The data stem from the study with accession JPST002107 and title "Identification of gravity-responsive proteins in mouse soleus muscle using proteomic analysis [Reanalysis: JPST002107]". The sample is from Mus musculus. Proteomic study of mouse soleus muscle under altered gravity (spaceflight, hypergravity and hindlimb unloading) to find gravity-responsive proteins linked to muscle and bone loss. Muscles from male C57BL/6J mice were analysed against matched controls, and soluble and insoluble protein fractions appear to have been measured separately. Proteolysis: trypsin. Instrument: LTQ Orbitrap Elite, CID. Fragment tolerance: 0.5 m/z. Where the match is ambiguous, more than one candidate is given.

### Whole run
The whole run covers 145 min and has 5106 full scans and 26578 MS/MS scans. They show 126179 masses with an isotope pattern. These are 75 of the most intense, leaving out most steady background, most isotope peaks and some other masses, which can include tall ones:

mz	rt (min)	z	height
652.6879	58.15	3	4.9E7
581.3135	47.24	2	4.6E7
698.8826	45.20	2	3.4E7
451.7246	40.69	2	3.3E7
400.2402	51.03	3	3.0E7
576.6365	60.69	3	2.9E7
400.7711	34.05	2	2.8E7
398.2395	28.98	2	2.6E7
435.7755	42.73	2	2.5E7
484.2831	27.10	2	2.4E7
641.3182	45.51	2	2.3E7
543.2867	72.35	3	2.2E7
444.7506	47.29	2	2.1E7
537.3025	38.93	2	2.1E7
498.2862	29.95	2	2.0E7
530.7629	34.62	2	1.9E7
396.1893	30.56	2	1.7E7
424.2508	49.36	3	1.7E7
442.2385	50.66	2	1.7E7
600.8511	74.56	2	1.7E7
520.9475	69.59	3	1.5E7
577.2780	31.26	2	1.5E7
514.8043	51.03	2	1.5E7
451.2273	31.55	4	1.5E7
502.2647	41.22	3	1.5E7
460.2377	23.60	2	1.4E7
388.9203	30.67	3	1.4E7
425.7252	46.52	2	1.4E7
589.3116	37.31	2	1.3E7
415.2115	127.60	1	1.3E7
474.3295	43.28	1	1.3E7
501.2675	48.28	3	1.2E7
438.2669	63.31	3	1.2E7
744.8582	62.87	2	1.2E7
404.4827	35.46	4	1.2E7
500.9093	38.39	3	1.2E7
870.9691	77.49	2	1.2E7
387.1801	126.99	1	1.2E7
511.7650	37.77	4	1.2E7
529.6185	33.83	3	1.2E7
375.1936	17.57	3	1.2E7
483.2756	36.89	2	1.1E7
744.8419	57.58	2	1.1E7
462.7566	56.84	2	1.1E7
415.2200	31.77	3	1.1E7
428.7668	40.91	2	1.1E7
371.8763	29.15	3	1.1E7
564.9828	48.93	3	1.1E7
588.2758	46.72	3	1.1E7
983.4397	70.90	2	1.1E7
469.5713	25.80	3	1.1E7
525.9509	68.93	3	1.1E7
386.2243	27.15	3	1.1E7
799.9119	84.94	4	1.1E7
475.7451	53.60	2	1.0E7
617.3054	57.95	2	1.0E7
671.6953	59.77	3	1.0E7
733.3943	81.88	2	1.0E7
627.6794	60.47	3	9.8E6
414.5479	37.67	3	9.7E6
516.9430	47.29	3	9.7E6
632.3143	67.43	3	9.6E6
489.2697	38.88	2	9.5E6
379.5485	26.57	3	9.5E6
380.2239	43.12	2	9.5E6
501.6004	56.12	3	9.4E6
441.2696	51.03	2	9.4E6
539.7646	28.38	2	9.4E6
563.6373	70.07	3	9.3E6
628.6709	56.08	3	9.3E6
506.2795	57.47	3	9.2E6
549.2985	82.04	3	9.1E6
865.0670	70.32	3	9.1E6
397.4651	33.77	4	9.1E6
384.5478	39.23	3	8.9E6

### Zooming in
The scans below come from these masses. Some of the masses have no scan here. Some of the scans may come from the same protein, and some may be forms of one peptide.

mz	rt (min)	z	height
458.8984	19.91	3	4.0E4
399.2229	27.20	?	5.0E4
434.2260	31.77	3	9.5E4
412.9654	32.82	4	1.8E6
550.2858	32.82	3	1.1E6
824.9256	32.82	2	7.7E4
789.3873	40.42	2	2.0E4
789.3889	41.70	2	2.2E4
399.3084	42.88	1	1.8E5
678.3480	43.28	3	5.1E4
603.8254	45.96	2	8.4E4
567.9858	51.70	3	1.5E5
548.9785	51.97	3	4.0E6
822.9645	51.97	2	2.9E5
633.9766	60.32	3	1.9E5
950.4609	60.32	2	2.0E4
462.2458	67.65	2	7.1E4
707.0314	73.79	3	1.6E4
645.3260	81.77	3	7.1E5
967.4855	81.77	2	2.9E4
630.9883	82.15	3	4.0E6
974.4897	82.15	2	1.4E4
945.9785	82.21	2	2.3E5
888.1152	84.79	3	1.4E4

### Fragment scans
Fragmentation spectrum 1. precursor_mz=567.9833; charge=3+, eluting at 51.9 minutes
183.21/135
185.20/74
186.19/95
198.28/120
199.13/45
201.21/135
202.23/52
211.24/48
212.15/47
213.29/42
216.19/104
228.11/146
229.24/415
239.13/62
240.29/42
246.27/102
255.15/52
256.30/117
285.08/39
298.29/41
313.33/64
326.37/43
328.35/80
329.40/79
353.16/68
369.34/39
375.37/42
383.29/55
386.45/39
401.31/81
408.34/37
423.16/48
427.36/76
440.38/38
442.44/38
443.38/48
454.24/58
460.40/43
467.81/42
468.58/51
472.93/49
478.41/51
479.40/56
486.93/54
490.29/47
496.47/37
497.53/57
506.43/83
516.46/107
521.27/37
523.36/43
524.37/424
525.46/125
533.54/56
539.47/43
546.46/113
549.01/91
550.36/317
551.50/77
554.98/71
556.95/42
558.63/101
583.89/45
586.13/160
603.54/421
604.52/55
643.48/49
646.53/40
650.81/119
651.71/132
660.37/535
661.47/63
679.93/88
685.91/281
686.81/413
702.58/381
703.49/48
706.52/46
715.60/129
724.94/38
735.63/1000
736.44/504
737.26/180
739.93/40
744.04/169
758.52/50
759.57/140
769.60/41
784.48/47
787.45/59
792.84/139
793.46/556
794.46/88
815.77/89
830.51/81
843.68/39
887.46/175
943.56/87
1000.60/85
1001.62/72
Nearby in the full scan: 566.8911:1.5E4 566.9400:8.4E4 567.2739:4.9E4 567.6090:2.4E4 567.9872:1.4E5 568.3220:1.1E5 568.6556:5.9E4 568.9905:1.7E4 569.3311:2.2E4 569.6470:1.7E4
First choice: unassigned

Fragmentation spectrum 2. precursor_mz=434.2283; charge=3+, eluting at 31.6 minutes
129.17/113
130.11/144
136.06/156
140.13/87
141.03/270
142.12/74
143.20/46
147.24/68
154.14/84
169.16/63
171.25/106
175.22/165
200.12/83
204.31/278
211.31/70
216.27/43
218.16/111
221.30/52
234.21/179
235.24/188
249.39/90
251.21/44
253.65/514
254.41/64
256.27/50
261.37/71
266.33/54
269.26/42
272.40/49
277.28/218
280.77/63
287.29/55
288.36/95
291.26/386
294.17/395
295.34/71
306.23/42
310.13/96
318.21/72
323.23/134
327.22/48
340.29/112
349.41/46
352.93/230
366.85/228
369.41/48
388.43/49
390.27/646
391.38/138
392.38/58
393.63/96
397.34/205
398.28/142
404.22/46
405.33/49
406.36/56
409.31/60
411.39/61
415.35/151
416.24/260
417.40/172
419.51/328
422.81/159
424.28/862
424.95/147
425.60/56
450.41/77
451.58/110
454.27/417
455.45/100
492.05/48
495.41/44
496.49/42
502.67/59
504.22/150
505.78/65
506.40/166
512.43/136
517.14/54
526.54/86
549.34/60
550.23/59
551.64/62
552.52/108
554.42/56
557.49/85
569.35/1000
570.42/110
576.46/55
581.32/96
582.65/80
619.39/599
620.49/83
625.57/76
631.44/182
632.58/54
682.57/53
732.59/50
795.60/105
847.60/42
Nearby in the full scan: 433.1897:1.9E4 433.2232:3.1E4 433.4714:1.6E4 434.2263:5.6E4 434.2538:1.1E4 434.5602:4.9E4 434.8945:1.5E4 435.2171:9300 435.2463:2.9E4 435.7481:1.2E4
First choice: unknown

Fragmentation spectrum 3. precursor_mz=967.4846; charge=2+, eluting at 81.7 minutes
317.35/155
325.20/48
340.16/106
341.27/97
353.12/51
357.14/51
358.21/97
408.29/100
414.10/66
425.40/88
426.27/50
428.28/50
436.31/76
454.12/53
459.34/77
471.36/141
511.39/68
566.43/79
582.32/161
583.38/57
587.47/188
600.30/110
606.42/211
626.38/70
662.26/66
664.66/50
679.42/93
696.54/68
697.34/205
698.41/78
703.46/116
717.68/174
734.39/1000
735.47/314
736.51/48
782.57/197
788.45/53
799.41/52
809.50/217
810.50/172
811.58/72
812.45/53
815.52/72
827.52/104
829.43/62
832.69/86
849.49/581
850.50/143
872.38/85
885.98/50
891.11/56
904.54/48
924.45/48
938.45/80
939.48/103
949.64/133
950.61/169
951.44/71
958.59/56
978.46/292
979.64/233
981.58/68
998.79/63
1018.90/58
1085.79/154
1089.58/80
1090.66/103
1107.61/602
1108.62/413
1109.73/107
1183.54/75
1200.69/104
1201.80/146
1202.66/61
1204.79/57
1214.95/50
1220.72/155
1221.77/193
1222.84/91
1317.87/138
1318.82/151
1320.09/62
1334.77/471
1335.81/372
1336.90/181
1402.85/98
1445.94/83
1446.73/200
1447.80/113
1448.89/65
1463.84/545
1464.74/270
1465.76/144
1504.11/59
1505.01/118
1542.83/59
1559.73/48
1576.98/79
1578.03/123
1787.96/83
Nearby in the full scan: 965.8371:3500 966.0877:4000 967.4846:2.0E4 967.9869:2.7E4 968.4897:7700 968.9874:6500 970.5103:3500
First choice: AGTQIENIEEDFRNGLK
Match confidence: 0.99
Protein: Alpha-actinin-2 (Actn2, Q9JI91) (or a close relative)
Peak assignments: [(734.39, "y6"), (1107.61, "y9"), (849.49, "y7"), (1463.84, "y12"), (1334.77, "y11"), (1108.62, "y9 iso1"), (1335.81, "y11 iso1"), (735.47, "y6 iso1"), (978.46, "y8"), (1464.74, "y12 iso1"), (979.64, "y8 iso1"), (809.50, "b8-H2O"), (697.34, "b7-NH3"), (1446.73, "y12-NH3"), (587.47, "y5"), (582.32, "b6-H2O"), (317.35, "y3"), (1220.72, "y10"), (850.50, "y7 iso1"), (471.36, "b5"), (1447.80, "y12-NH3 iso1"), (600.30, "b6"), (340.16, "b4-H2O"), (827.52, "b8"), (1200.69, "b11"), (1090.66, "y9-NH3"), (939.48, "b9-NH3"), (358.21, "b4"), (1787.96, "b16"), (1089.58, "y9-H2O"), (938.45, "b9-H2O"), (1576.98, "y13"), (698.41, "b7-NH3 iso1"), (1183.54, "b11-NH3"), (696.54, "b7-H2O"), (958.59, "prec-H2O(2+)"), (799.41, "a8")]

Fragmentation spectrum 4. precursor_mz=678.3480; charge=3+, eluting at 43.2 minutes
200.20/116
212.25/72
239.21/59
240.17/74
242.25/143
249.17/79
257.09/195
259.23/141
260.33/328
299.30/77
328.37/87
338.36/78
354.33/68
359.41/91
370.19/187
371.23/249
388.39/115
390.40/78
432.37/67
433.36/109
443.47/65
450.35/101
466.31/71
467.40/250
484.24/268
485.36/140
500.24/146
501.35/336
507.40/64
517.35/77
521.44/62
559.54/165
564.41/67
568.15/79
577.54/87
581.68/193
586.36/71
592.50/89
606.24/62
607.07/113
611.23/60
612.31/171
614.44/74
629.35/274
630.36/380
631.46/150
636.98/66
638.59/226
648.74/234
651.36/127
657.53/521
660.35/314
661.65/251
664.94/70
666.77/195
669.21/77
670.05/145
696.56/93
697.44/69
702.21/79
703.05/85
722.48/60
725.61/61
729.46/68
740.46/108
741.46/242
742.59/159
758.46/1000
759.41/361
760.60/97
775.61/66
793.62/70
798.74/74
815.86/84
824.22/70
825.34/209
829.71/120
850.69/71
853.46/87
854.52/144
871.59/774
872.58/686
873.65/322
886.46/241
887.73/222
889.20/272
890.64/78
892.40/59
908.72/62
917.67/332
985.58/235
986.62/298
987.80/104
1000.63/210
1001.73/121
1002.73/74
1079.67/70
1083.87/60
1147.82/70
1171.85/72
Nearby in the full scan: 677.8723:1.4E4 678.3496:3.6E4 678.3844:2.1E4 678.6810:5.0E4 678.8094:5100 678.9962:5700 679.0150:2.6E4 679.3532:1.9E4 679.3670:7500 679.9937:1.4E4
First choice: [Carbamidomethyl]-AQKDEEKM[Oxidation]EIQEIQLK
Match confidence: 0.55
Other possibilities: AQKD[Carbamidomethyl]EEKM[Oxidation]EIQEIQLK (0.10); AQK[Carbamidomethyl]DEEKM[Oxidation]EIQEIQLK (0.05)
Positional isomers that this scan does not fully resolve.
Protein: Tropomyosin alpha-1 chain (Tpm1, P58771), if the peptide is right
Peak assignments (first sequence): [(758.46, "y6"), (871.59, "y7"), (630.36, "y5"), (759.41, "y6 iso1"), (501.35, "y4"), (260.33, "y2"), (629.35, "b5"), (889.20, "y14(2+)"), (741.46, "y6-NH3"), (886.46, "b7"), (638.59, "y10(2+) or b10(2+)"), (887.73, "b14(2+)"), (1000.63, "y8"), (257.09, "b2"), (581.68, "b9(2+)"), (612.31, "b5-NH3"), (631.46, "y5 iso1"), (500.24, "b4"), (854.52, "y7-NH3"), (242.25, "y2-H2O"), (1001.73, "y8 iso1"), (388.39, "y3"), (740.46, "y6-H2O or b6-H2O"), (703.05, "y11(2+)"), (517.35, "b8(2+)"), (240.17, "b2-NH3"), (611.23, "b5-H2O"), (239.21, "b2-H2O")]

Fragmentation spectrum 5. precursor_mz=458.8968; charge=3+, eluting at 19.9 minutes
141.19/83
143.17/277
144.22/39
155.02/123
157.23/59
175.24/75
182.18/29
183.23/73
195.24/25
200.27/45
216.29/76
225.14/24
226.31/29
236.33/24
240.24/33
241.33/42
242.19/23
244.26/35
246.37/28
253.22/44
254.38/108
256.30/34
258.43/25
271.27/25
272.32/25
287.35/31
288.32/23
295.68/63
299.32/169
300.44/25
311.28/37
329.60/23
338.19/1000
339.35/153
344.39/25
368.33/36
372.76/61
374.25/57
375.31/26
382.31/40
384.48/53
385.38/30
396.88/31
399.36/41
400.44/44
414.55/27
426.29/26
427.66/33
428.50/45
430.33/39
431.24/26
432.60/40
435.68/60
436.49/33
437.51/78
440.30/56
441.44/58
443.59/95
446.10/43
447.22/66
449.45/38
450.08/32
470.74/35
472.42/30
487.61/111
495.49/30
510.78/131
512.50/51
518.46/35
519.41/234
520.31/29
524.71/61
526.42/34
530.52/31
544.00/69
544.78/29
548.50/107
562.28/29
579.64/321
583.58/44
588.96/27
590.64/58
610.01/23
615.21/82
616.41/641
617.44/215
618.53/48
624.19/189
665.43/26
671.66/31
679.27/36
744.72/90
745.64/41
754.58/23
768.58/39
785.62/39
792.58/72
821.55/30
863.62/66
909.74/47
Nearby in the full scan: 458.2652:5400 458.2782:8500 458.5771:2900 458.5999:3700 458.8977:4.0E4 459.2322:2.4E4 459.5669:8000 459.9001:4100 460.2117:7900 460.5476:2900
First choice: KAQALASDHDYR
Match confidence: 0.99
Protein: Nebulin-related-anchoring protein (Nrap, Q80XB4)
Peak assignments: [(338.19, "y2"), (579.64, "y10-H2O(2+)"), (519.41, "b10(2+)"), (624.19, "y11(2+)"), (615.21, "y11-H2O(2+) or y11-NH3(2+)"), (175.24, "y1"), (512.50, "b5"), (583.58, "b6"), (399.36, "b4"), (785.62, "b8")]

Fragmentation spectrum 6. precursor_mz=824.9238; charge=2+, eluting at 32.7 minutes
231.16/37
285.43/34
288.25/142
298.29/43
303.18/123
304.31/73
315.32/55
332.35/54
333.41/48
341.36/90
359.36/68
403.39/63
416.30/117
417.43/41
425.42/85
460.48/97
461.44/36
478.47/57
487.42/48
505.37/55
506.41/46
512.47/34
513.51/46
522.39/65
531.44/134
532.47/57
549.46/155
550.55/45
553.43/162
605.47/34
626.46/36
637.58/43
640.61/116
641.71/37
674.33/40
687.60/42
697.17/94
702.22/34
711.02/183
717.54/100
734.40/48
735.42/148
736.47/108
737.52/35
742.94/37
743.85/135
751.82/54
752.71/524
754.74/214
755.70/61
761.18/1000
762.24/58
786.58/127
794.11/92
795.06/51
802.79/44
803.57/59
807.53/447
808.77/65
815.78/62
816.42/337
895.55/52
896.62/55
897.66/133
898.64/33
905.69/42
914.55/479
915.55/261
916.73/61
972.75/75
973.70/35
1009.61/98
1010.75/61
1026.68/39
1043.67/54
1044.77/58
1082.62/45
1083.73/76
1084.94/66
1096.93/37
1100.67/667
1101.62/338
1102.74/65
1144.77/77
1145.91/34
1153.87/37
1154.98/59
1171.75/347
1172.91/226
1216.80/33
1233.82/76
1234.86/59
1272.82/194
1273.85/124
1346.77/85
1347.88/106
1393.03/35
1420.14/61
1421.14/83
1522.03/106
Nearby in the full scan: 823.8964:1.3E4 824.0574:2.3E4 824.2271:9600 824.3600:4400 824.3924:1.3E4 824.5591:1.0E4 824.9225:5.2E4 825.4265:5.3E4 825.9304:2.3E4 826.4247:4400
First choice: KTFTAWC[Carbamidomethyl]NSHLRK
Match confidence: 0.99
Protein: Alpha-actinin-2 (Actn2, Q9JI91) (or a close relative)
Peak assignments: [(761.18, "y12(2+)"), (1100.67, "y8"), (914.55, "y7"), (1171.75, "y9"), (1101.62, "y8 iso1"), (915.55, "y7 iso1"), (1172.91, "y9 iso1"), (754.74, "y6"), (1272.82, "y10"), (553.43, "y4"), (549.46, "b5"), (735.42, "b6"), (531.44, "b5-H2O"), (897.66, "y7-NH3"), (1273.85, "y10 iso1"), (303.18, "y2"), (416.30, "y3"), (640.61, "y5"), (717.54, "b6-H2O"), (1009.61, "b8"), (460.48, "b4-H2O"), (1346.77, "b11"), (1083.73, "y8-NH3"), (1233.82, "b10"), (359.36, "b3-H2O"), (1010.75, "b8 iso1"), (755.70, "y6 iso1"), (1234.86, "b10 iso1"), (478.47, "b4"), (896.62, "y7-H2O"), (895.55, "b7"), (550.55, "b5 iso1"), (1082.62, "y8-H2O"), (417.43, "y3 iso1"), (641.71, "y5 iso1"), (898.64, "y7-NH3 iso1")]

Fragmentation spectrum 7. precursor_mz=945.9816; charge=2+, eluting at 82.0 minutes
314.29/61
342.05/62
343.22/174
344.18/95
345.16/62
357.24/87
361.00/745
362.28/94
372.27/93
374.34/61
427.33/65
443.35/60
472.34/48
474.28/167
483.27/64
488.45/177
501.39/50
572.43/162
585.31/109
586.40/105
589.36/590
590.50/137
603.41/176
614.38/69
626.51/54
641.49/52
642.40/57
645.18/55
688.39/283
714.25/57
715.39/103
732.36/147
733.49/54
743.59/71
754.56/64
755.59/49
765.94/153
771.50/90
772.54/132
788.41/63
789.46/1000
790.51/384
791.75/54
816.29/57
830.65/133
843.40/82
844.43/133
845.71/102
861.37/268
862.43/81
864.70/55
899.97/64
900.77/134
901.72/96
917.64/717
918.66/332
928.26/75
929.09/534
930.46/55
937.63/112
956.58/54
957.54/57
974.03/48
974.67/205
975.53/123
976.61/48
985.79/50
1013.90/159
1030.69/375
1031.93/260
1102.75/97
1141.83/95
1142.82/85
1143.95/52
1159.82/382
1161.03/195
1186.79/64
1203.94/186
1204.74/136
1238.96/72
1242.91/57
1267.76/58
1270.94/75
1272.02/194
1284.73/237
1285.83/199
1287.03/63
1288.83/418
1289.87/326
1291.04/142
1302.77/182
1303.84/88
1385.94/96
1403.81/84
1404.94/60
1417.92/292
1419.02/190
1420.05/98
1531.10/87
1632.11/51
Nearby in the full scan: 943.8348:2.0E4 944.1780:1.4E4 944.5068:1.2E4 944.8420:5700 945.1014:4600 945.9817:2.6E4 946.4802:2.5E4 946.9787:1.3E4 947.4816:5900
First choice: C[Carbamidomethyl]AELEEELKTVTNNLK
Match confidence: 0.99
Protein: Tropomyosin alpha-1 chain (Tpm1, P58771)
Peak assignments: [(789.46, "y7"), (361.00, "b3"), (917.64, "y8"), (589.36, "y5"), (1288.83, "y11"), (790.51, "y7 iso1"), (1159.82, "y10"), (1030.69, "y9"), (918.66, "y8 iso1"), (1289.87, "y11 iso1"), (1417.92, "y12"), (688.39, "y6"), (861.37, "b7"), (1284.73, "b11-H2O"), (974.67, "b8"), (1285.83, "b11-H2O iso1"), (1419.02, "y12 iso1"), (1302.77, "b11"), (488.45, "y4"), (603.41, "b5"), (343.22, "b3-H2O"), (474.28, "b4"), (572.43, "y5-NH3"), (765.94, "y13(2+)"), (732.36, "b6"), (590.50, "y5 iso1"), (830.65, "y14(2+)"), (772.54, "y7-NH3"), (975.53, "b8 iso1"), (585.31, "b5-H2O"), (1102.75, "b9"), (1141.83, "y10-H2O"), (771.50, "y7-H2O"), (1303.84, "b11 iso1"), (1531.10, "y13"), (357.24, "y3-NH3"), (1142.82, "y10-H2O iso1"), (1403.81, "b12"), (843.40, "b7-H2O"), (862.43, "b7 iso1"), (1270.94, "y11-H2O"), (1186.79, "b10-NH3"), (374.34, "y3"), (1404.94, "b12 iso1"), (714.25, "b6-H2O"), (645.18, "y11(2+)"), (733.49, "b6 iso1"), (956.58, "b8-H2O")]

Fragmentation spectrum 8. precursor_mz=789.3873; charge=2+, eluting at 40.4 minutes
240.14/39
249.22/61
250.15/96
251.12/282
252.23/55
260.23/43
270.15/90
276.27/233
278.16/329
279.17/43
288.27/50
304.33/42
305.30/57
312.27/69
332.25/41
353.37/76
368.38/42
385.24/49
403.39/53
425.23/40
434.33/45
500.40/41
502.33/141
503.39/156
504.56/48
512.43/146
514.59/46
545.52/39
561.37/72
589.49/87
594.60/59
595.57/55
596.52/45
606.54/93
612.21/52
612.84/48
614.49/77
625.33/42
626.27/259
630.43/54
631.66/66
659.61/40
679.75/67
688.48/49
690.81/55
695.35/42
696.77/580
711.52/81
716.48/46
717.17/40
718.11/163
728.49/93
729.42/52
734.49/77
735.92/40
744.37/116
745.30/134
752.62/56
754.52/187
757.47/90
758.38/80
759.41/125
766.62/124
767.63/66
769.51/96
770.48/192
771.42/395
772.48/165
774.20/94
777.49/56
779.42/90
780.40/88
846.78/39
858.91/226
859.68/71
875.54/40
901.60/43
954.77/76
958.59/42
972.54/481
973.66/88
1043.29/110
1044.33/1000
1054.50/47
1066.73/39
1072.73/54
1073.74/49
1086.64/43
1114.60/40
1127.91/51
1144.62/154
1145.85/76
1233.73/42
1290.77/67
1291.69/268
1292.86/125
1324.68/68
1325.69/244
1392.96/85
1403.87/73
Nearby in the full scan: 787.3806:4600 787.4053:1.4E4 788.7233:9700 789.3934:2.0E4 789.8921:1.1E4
First choice: K[Carbamidomethyl]TFTAWC[Carbamidomethyl]NSHLR
Match confidence: 0.60
Other possibilities: [Carbamidomethyl]-KTFTAWC[Carbamidomethyl]NSHLR (0.30)
Positional isomers that this scan does not fully resolve.
Protein: Alpha-actinin-2 (Actn2, Q9JI91) (or a close relative)
Peak assignments (first sequence): [(696.77, "y11(2+)"), (972.54, "y7"), (1291.69, "y10"), (626.27, "y5"), (1144.62, "y9"), (512.43, "y4"), (1292.86, "y10 iso1"), (769.51, "y6-NH3"), (606.54, "b5"), (270.15, "b2-NH3"), (973.66, "y7 iso1"), (589.49, "b5-NH3"), (1403.87, "b11"), (1290.77, "b10"), (288.27, "y2"), (434.33, "b3"), (425.23, "y3")]

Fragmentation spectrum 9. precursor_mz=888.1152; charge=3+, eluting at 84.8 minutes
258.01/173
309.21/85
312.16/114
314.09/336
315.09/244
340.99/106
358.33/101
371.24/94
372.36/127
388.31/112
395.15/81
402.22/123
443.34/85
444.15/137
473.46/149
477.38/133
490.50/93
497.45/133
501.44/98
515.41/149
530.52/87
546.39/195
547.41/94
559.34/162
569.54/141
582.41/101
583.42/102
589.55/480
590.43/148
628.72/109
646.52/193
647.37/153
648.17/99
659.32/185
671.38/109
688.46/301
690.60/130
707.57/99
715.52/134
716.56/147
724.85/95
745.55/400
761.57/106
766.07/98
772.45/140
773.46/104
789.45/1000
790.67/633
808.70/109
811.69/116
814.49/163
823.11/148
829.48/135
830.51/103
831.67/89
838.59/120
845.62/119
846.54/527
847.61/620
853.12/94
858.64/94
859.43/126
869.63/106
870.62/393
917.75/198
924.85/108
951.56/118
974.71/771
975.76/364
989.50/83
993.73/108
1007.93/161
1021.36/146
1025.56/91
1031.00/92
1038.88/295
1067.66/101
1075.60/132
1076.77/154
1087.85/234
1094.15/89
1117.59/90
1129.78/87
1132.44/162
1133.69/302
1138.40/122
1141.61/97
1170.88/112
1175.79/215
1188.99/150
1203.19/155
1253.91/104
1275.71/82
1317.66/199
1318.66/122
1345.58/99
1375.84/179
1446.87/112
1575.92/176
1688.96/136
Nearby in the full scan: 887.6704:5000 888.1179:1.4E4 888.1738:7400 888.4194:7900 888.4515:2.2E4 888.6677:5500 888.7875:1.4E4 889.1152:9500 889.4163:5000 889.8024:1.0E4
First choice: [Carbamidomethyl]-AELSEGKC[Carbamidomethyl]AELEEELKTVTNNLK
Match confidence: 0.25
Other possibilities: AELSEGKC[Carbamidomethyl]AELEE[Carbamidomethyl]ELKTVTNNLK (0.20); AELSEGKC[Carbamidomethyl]AELEEE[Carbamidomethyl]LKTVTNNLK (0.10); AELSEGKC[Carbamidomethyl]AELEEELK[Carbamidomethyl]TVTNNLK (0.10)
Positional isomers that this scan does not fully resolve.
Protein: Tropomyosin alpha-1 chain (Tpm1, P58771), if the peptide is right
Peak assignments (first sequence): [(789.45, "y7"), (589.55, "y5"), (688.46, "y6"), (1038.88, "y18(2+)"), (917.75, "y8"), (258.01, "b2"), (1132.44, "b10"), (1203.19, "y21(2+)"), (590.43, "y5 iso1"), (772.45, "b7"), (671.38, "y6-NH3"), (766.07, "y13(2+)"), (371.24, "b3")]

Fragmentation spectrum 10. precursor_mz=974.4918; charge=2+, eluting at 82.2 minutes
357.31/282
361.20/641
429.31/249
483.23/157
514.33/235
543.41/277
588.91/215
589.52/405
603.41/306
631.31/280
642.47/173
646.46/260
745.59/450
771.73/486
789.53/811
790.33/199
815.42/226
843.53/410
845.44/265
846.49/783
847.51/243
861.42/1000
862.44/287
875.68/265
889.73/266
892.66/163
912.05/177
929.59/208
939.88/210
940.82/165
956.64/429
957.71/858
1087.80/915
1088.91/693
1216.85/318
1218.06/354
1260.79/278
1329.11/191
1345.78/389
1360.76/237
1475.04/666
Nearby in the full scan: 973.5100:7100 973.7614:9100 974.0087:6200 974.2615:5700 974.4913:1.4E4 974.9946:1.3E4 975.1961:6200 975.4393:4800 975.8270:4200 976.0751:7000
Against scan 7, this peptide measures about 57.02 Da heavier. Shared peaks include scan 7's b3, b5, b7, y5 and y7. Shifted by that mass: that scan's y9 to 1087.80, y10 to 1216.85, y11 to 1345.78, y12 to 1475.04.
First choice: C[Carbamidomethyl]AELEEELK[Carbamidomethyl]TVTNNLK
Match confidence: 0.55
Other possibilities: C[Carbamidomethyl]AELEEELKTVTNNLK[Carbamidomethyl] (0.10)
Positional isomers that this scan does not fully resolve.
Protein: Tropomyosin alpha-1 chain (Tpm1, P58771), if the peptide is right
Peak assignments (first sequence): [(861.42, "b7"), (1087.80, "y9"), (789.53, "y7"), (1088.91, "y9 iso1"), (1475.04, "y12"), (361.20, "b3"), (843.53, "b7-H2O"), (589.52, "y5"), (1345.78, "y11"), (1216.85, "y10"), (603.41, "b5"), (862.44, "b7 iso1"), (357.31, "y3-NH3"), (1260.79, "b10")]

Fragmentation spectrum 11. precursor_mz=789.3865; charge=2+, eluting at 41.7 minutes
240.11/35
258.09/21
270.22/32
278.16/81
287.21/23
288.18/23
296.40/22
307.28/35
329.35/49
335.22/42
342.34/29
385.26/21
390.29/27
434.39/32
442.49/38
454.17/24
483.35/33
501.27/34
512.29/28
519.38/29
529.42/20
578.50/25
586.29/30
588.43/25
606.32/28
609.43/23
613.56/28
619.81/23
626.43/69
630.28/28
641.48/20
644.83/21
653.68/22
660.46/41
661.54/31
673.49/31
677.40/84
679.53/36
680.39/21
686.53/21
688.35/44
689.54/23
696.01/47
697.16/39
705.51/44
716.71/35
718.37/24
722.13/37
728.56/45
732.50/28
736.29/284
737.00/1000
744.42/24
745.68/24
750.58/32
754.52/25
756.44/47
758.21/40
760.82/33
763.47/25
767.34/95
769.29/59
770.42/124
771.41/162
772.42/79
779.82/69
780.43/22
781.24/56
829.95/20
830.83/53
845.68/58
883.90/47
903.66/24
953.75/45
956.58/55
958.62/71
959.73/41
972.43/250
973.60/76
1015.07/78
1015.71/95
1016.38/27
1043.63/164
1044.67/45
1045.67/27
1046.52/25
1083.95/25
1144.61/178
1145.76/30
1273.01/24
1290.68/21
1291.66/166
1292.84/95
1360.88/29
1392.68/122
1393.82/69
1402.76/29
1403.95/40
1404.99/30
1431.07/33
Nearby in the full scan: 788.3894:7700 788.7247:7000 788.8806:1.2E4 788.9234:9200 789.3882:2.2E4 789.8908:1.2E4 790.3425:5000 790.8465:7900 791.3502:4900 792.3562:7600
First choice: [Carbamidomethyl]-KTFTAWC[Carbamidomethyl]NSHLR
Match confidence: 0.45
Other possibilities: K[Carbamidomethyl]TFTAWC[Carbamidomethyl]NSHLR (0.45)
Positional isomers that this scan does not fully resolve.
Protein: Alpha-actinin-2 (Actn2, Q9JI91) (or a close relative)
Peak assignments (first sequence): [(972.43, "y7"), (1144.61, "y9"), (1291.66, "y10"), (1043.63, "y8"), (1392.68, "y11"), (1292.84, "y10 iso1"), (973.60, "y7 iso1"), (1393.82, "y11 iso1"), (626.43, "y5"), (1044.67, "y8 iso1"), (434.39, "b3"), (1145.76, "y9 iso1"), (606.32, "b5"), (512.29, "y4"), (588.43, "b5-H2O"), (288.18, "y2"), (287.21, "b2"), (1290.68, "b10")]

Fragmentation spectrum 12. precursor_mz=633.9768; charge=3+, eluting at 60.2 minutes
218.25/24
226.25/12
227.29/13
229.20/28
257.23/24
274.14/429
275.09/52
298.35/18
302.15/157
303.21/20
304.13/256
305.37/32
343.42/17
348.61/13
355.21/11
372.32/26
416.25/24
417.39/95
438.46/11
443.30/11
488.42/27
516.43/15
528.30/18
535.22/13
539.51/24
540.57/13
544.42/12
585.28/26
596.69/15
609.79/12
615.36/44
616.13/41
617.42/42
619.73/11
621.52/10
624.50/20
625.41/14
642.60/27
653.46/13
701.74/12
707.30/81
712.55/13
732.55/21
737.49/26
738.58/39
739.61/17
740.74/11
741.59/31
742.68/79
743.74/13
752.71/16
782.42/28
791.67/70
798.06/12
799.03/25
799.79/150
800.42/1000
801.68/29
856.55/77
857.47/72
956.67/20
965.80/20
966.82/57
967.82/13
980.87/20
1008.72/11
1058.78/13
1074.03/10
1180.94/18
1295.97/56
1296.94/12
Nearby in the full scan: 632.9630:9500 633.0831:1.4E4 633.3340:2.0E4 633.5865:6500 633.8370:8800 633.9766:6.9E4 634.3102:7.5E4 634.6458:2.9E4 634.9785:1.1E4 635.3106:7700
First choice: [Carbamidomethyl]-MLDAEDIVNTPKPDER
Match confidence: 0.85
Other possibilities: M[Carbamidomethyl]LDAEDIVNTPKPDER (0.05)
Positional isomers that this scan does not fully resolve.
Protein: Alpha-actinin-2 (Actn2, Q9JI91)
Peak assignments (first sequence): [(274.14, "a2"), (304.13, "y2"), (302.15, "b2"), (417.39, "b3"), (707.30, "y12(2+)"), (742.68, "y13(2+)"), (856.55, "y15(2+)"), (617.42, "b5"), (642.60, "y11(2+)"), (488.42, "b4"), (585.28, "y10(2+)"), (799.03, "b14(2+)")]

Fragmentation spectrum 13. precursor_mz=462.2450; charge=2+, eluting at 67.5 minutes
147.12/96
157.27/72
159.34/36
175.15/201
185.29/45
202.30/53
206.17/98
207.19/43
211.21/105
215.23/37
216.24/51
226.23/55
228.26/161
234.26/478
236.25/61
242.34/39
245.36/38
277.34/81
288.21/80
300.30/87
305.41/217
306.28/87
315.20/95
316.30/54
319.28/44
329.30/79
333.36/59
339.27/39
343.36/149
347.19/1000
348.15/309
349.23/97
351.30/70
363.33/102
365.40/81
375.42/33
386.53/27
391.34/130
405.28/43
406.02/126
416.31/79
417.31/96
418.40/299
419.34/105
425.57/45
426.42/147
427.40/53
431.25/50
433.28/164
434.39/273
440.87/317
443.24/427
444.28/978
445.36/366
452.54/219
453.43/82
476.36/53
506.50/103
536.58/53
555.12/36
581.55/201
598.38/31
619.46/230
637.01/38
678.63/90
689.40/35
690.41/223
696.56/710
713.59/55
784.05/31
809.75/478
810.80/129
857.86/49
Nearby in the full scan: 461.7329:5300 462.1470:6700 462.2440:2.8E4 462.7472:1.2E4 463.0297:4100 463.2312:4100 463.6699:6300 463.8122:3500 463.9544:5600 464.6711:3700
First choice: [Carbamyl]-ALDYIASK
Match confidence: 0.80
Protein: Alpha-actinin-2 (Actn2, Q9JI91), if the peptide is right
Peak assignments: [(696.56, "y6"), (234.26, "y2"), (809.75, "y7"), (418.40, "y4"), (619.46, "b5"), (690.41, "b6"), (305.41, "y3"), (581.55, "y5"), (228.26, "b2"), (343.36, "b3"), (810.80, "y7 iso1"), (419.34, "y4 iso1"), (506.50, "b4"), (147.12, "y1"), (216.24, "y2-H2O")]

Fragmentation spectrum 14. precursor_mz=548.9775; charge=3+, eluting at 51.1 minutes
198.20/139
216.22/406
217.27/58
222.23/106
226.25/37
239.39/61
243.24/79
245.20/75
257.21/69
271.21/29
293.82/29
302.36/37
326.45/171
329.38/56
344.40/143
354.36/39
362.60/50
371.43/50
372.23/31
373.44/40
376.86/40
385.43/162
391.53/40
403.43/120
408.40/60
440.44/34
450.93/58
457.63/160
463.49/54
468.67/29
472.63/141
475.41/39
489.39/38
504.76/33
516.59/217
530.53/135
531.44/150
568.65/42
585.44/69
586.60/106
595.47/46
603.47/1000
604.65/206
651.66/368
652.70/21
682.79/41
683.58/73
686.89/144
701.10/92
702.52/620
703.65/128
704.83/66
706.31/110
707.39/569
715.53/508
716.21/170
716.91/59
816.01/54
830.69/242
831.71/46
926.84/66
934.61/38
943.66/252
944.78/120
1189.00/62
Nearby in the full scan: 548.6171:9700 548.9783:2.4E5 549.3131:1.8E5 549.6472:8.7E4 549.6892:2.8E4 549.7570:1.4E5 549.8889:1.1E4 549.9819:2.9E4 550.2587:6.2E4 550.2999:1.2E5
First choice: SKQLEDELVSLQKK
Match confidence: 0.99
Protein: Tropomyosin alpha-1 chain (Tpm1, P58771)
Peak assignments: [(603.47, "y5"), (702.52, "y6"), (715.53, "y12(2+)"), (216.22, "b2"), (651.66, "y11(2+)"), (943.66, "b8"), (830.69, "b7"), (516.59, "y4"), (604.65, "y5 iso1"), (326.45, "b3-H2O"), (385.43, "y3-H2O"), (457.63, "b4"), (344.40, "b3"), (472.63, "b8(2+)"), (198.20, "b2-H2O"), (530.53, "y9(2+)"), (703.65, "y6 iso1"), (403.43, "y3"), (683.58, "b6-H2O"), (1189.00, "y10"), (408.40, "y7(2+)"), (831.71, "b7 iso1"), (302.36, "y5(2+)"), (440.44, "b4-NH3")]

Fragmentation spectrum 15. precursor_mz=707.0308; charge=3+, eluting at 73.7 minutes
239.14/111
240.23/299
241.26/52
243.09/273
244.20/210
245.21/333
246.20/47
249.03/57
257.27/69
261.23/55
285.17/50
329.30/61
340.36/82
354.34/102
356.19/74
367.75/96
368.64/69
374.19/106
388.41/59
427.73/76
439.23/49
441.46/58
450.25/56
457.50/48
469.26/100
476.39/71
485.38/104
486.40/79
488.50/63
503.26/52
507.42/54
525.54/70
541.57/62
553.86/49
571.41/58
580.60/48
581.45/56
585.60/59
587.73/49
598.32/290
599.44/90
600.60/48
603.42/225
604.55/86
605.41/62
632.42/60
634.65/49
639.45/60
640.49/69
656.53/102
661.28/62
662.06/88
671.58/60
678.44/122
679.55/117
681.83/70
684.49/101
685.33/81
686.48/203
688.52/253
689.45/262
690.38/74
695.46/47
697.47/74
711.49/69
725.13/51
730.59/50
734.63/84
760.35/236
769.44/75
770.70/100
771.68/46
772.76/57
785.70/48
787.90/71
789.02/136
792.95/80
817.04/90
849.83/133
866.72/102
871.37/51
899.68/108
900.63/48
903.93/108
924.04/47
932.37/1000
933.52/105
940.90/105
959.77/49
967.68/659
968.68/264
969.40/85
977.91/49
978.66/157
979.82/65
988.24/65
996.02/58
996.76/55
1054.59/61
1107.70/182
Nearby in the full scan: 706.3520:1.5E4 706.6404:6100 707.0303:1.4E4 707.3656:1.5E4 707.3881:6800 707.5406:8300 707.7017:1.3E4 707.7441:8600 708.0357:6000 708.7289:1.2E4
First choice: K[Carbamidomethyl]AGTQIENIEEDFRNGLK
Match confidence: 0.50
Other possibilities: [Carbamidomethyl]-KAGTQIENIEEDFRNGLK (0.20)
Positional isomers that this scan does not fully resolve.
Protein: Alpha-actinin-2 (Actn2, Q9JI91) (or a close relative), if the peptide is right
Peak assignments (first sequence): [(932.37, "y16(2+)"), (967.68, "y17(2+)"), (240.23, "b2-NH3"), (1107.70, "y9"), (978.66, "y8"), (789.02, "y13(2+)"), (849.83, "y7"), (899.68, "b8"), (903.93, "y15(2+)"), (656.53, "b6"), (684.49, "b12-H2O(2+)"), (734.63, "y6"), (257.27, "b2"), (979.82, "y8 iso1"), (785.70, "b7"), (900.63, "b8 iso1")]

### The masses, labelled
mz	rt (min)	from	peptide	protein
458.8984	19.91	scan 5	KAQALASDHDYR	Nrap
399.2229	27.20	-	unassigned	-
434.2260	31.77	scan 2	unassigned	-
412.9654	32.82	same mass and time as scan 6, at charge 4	KTFTAWC[Carbamidomethyl]NSHLRK	Actn2 (or a close relative)
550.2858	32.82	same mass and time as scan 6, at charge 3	KTFTAWC[Carbamidomethyl]NSHLRK	Actn2 (or a close relative)
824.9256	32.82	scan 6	KTFTAWC[Carbamidomethyl]NSHLRK	Actn2 (or a close relative)
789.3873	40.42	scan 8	K[Carbamidomethyl]TFTAWC[Carbamidomethyl]NSHLR (site uncertain)	Actn2 (or a close relative)
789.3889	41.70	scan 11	[Carbamidomethyl]-KTFTAWC[Carbamidomethyl]NSHLR (site uncertain)	Actn2 (or a close relative)
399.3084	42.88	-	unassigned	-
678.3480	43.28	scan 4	[Carbamidomethyl]-AQKDEEKM[Oxidation]EIQEIQLK (uncertain)	Tpm1, if the peptide is right
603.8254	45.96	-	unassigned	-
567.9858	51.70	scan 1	unassigned	-
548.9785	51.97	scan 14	SKQLEDELVSLQKK	Tpm1
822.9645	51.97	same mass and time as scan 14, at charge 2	SKQLEDELVSLQKK	Tpm1
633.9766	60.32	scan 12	[Carbamidomethyl]-MLDAEDIVNTPKPDER (site uncertain)	Actn2
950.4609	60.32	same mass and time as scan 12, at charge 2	[Carbamidomethyl]-MLDAEDIVNTPKPDER (site uncertain)	Actn2
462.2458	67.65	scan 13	[Carbamyl]-ALDYIASK (uncertain)	Actn2, if the peptide is right
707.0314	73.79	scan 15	K[Carbamidomethyl]AGTQIENIEEDFRNGLK (only a guess)	Actn2 (or a close relative), if the peptide is right
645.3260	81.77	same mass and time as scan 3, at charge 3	AGTQIENIEEDFRNGLK	Actn2 (or a close relative)
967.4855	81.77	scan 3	AGTQIENIEEDFRNGLK	Actn2 (or a close relative)
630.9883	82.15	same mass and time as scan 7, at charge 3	C[Carbamidomethyl]AELEEELKTVTNNLK	Tpm1
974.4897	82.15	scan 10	C[Carbamidomethyl]AELEEELK[Carbamidomethyl]TVTNNLK (uncertain)	Tpm1, if the peptide is right
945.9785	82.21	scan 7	C[Carbamidomethyl]AELEEELKTVTNNLK	Tpm1
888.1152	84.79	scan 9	[Carbamidomethyl]-AELSEGKC[Carbamidomethyl]AELEEELKTVTNNLK (only a guess)	Tpm1, if the peptide is right

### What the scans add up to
- Scans 3, 6, 8, 11 and 12: 4 peptides of Alpha-actinin-2 (Actn2, Q9JI91). These scans cover residues 42-71 and 228-243 of its 894 residues. 3 of the peptides could also come from a close relative. Scans 13 and 15 may belong here too.
- Scans 7 and 14: 2 peptides of Tropomyosin alpha-1 chain (Tpm1, P58771). These scans cover residues 36-49 and 190-205 of its 284 residues. Scans 4, 9 and 10 may belong here too.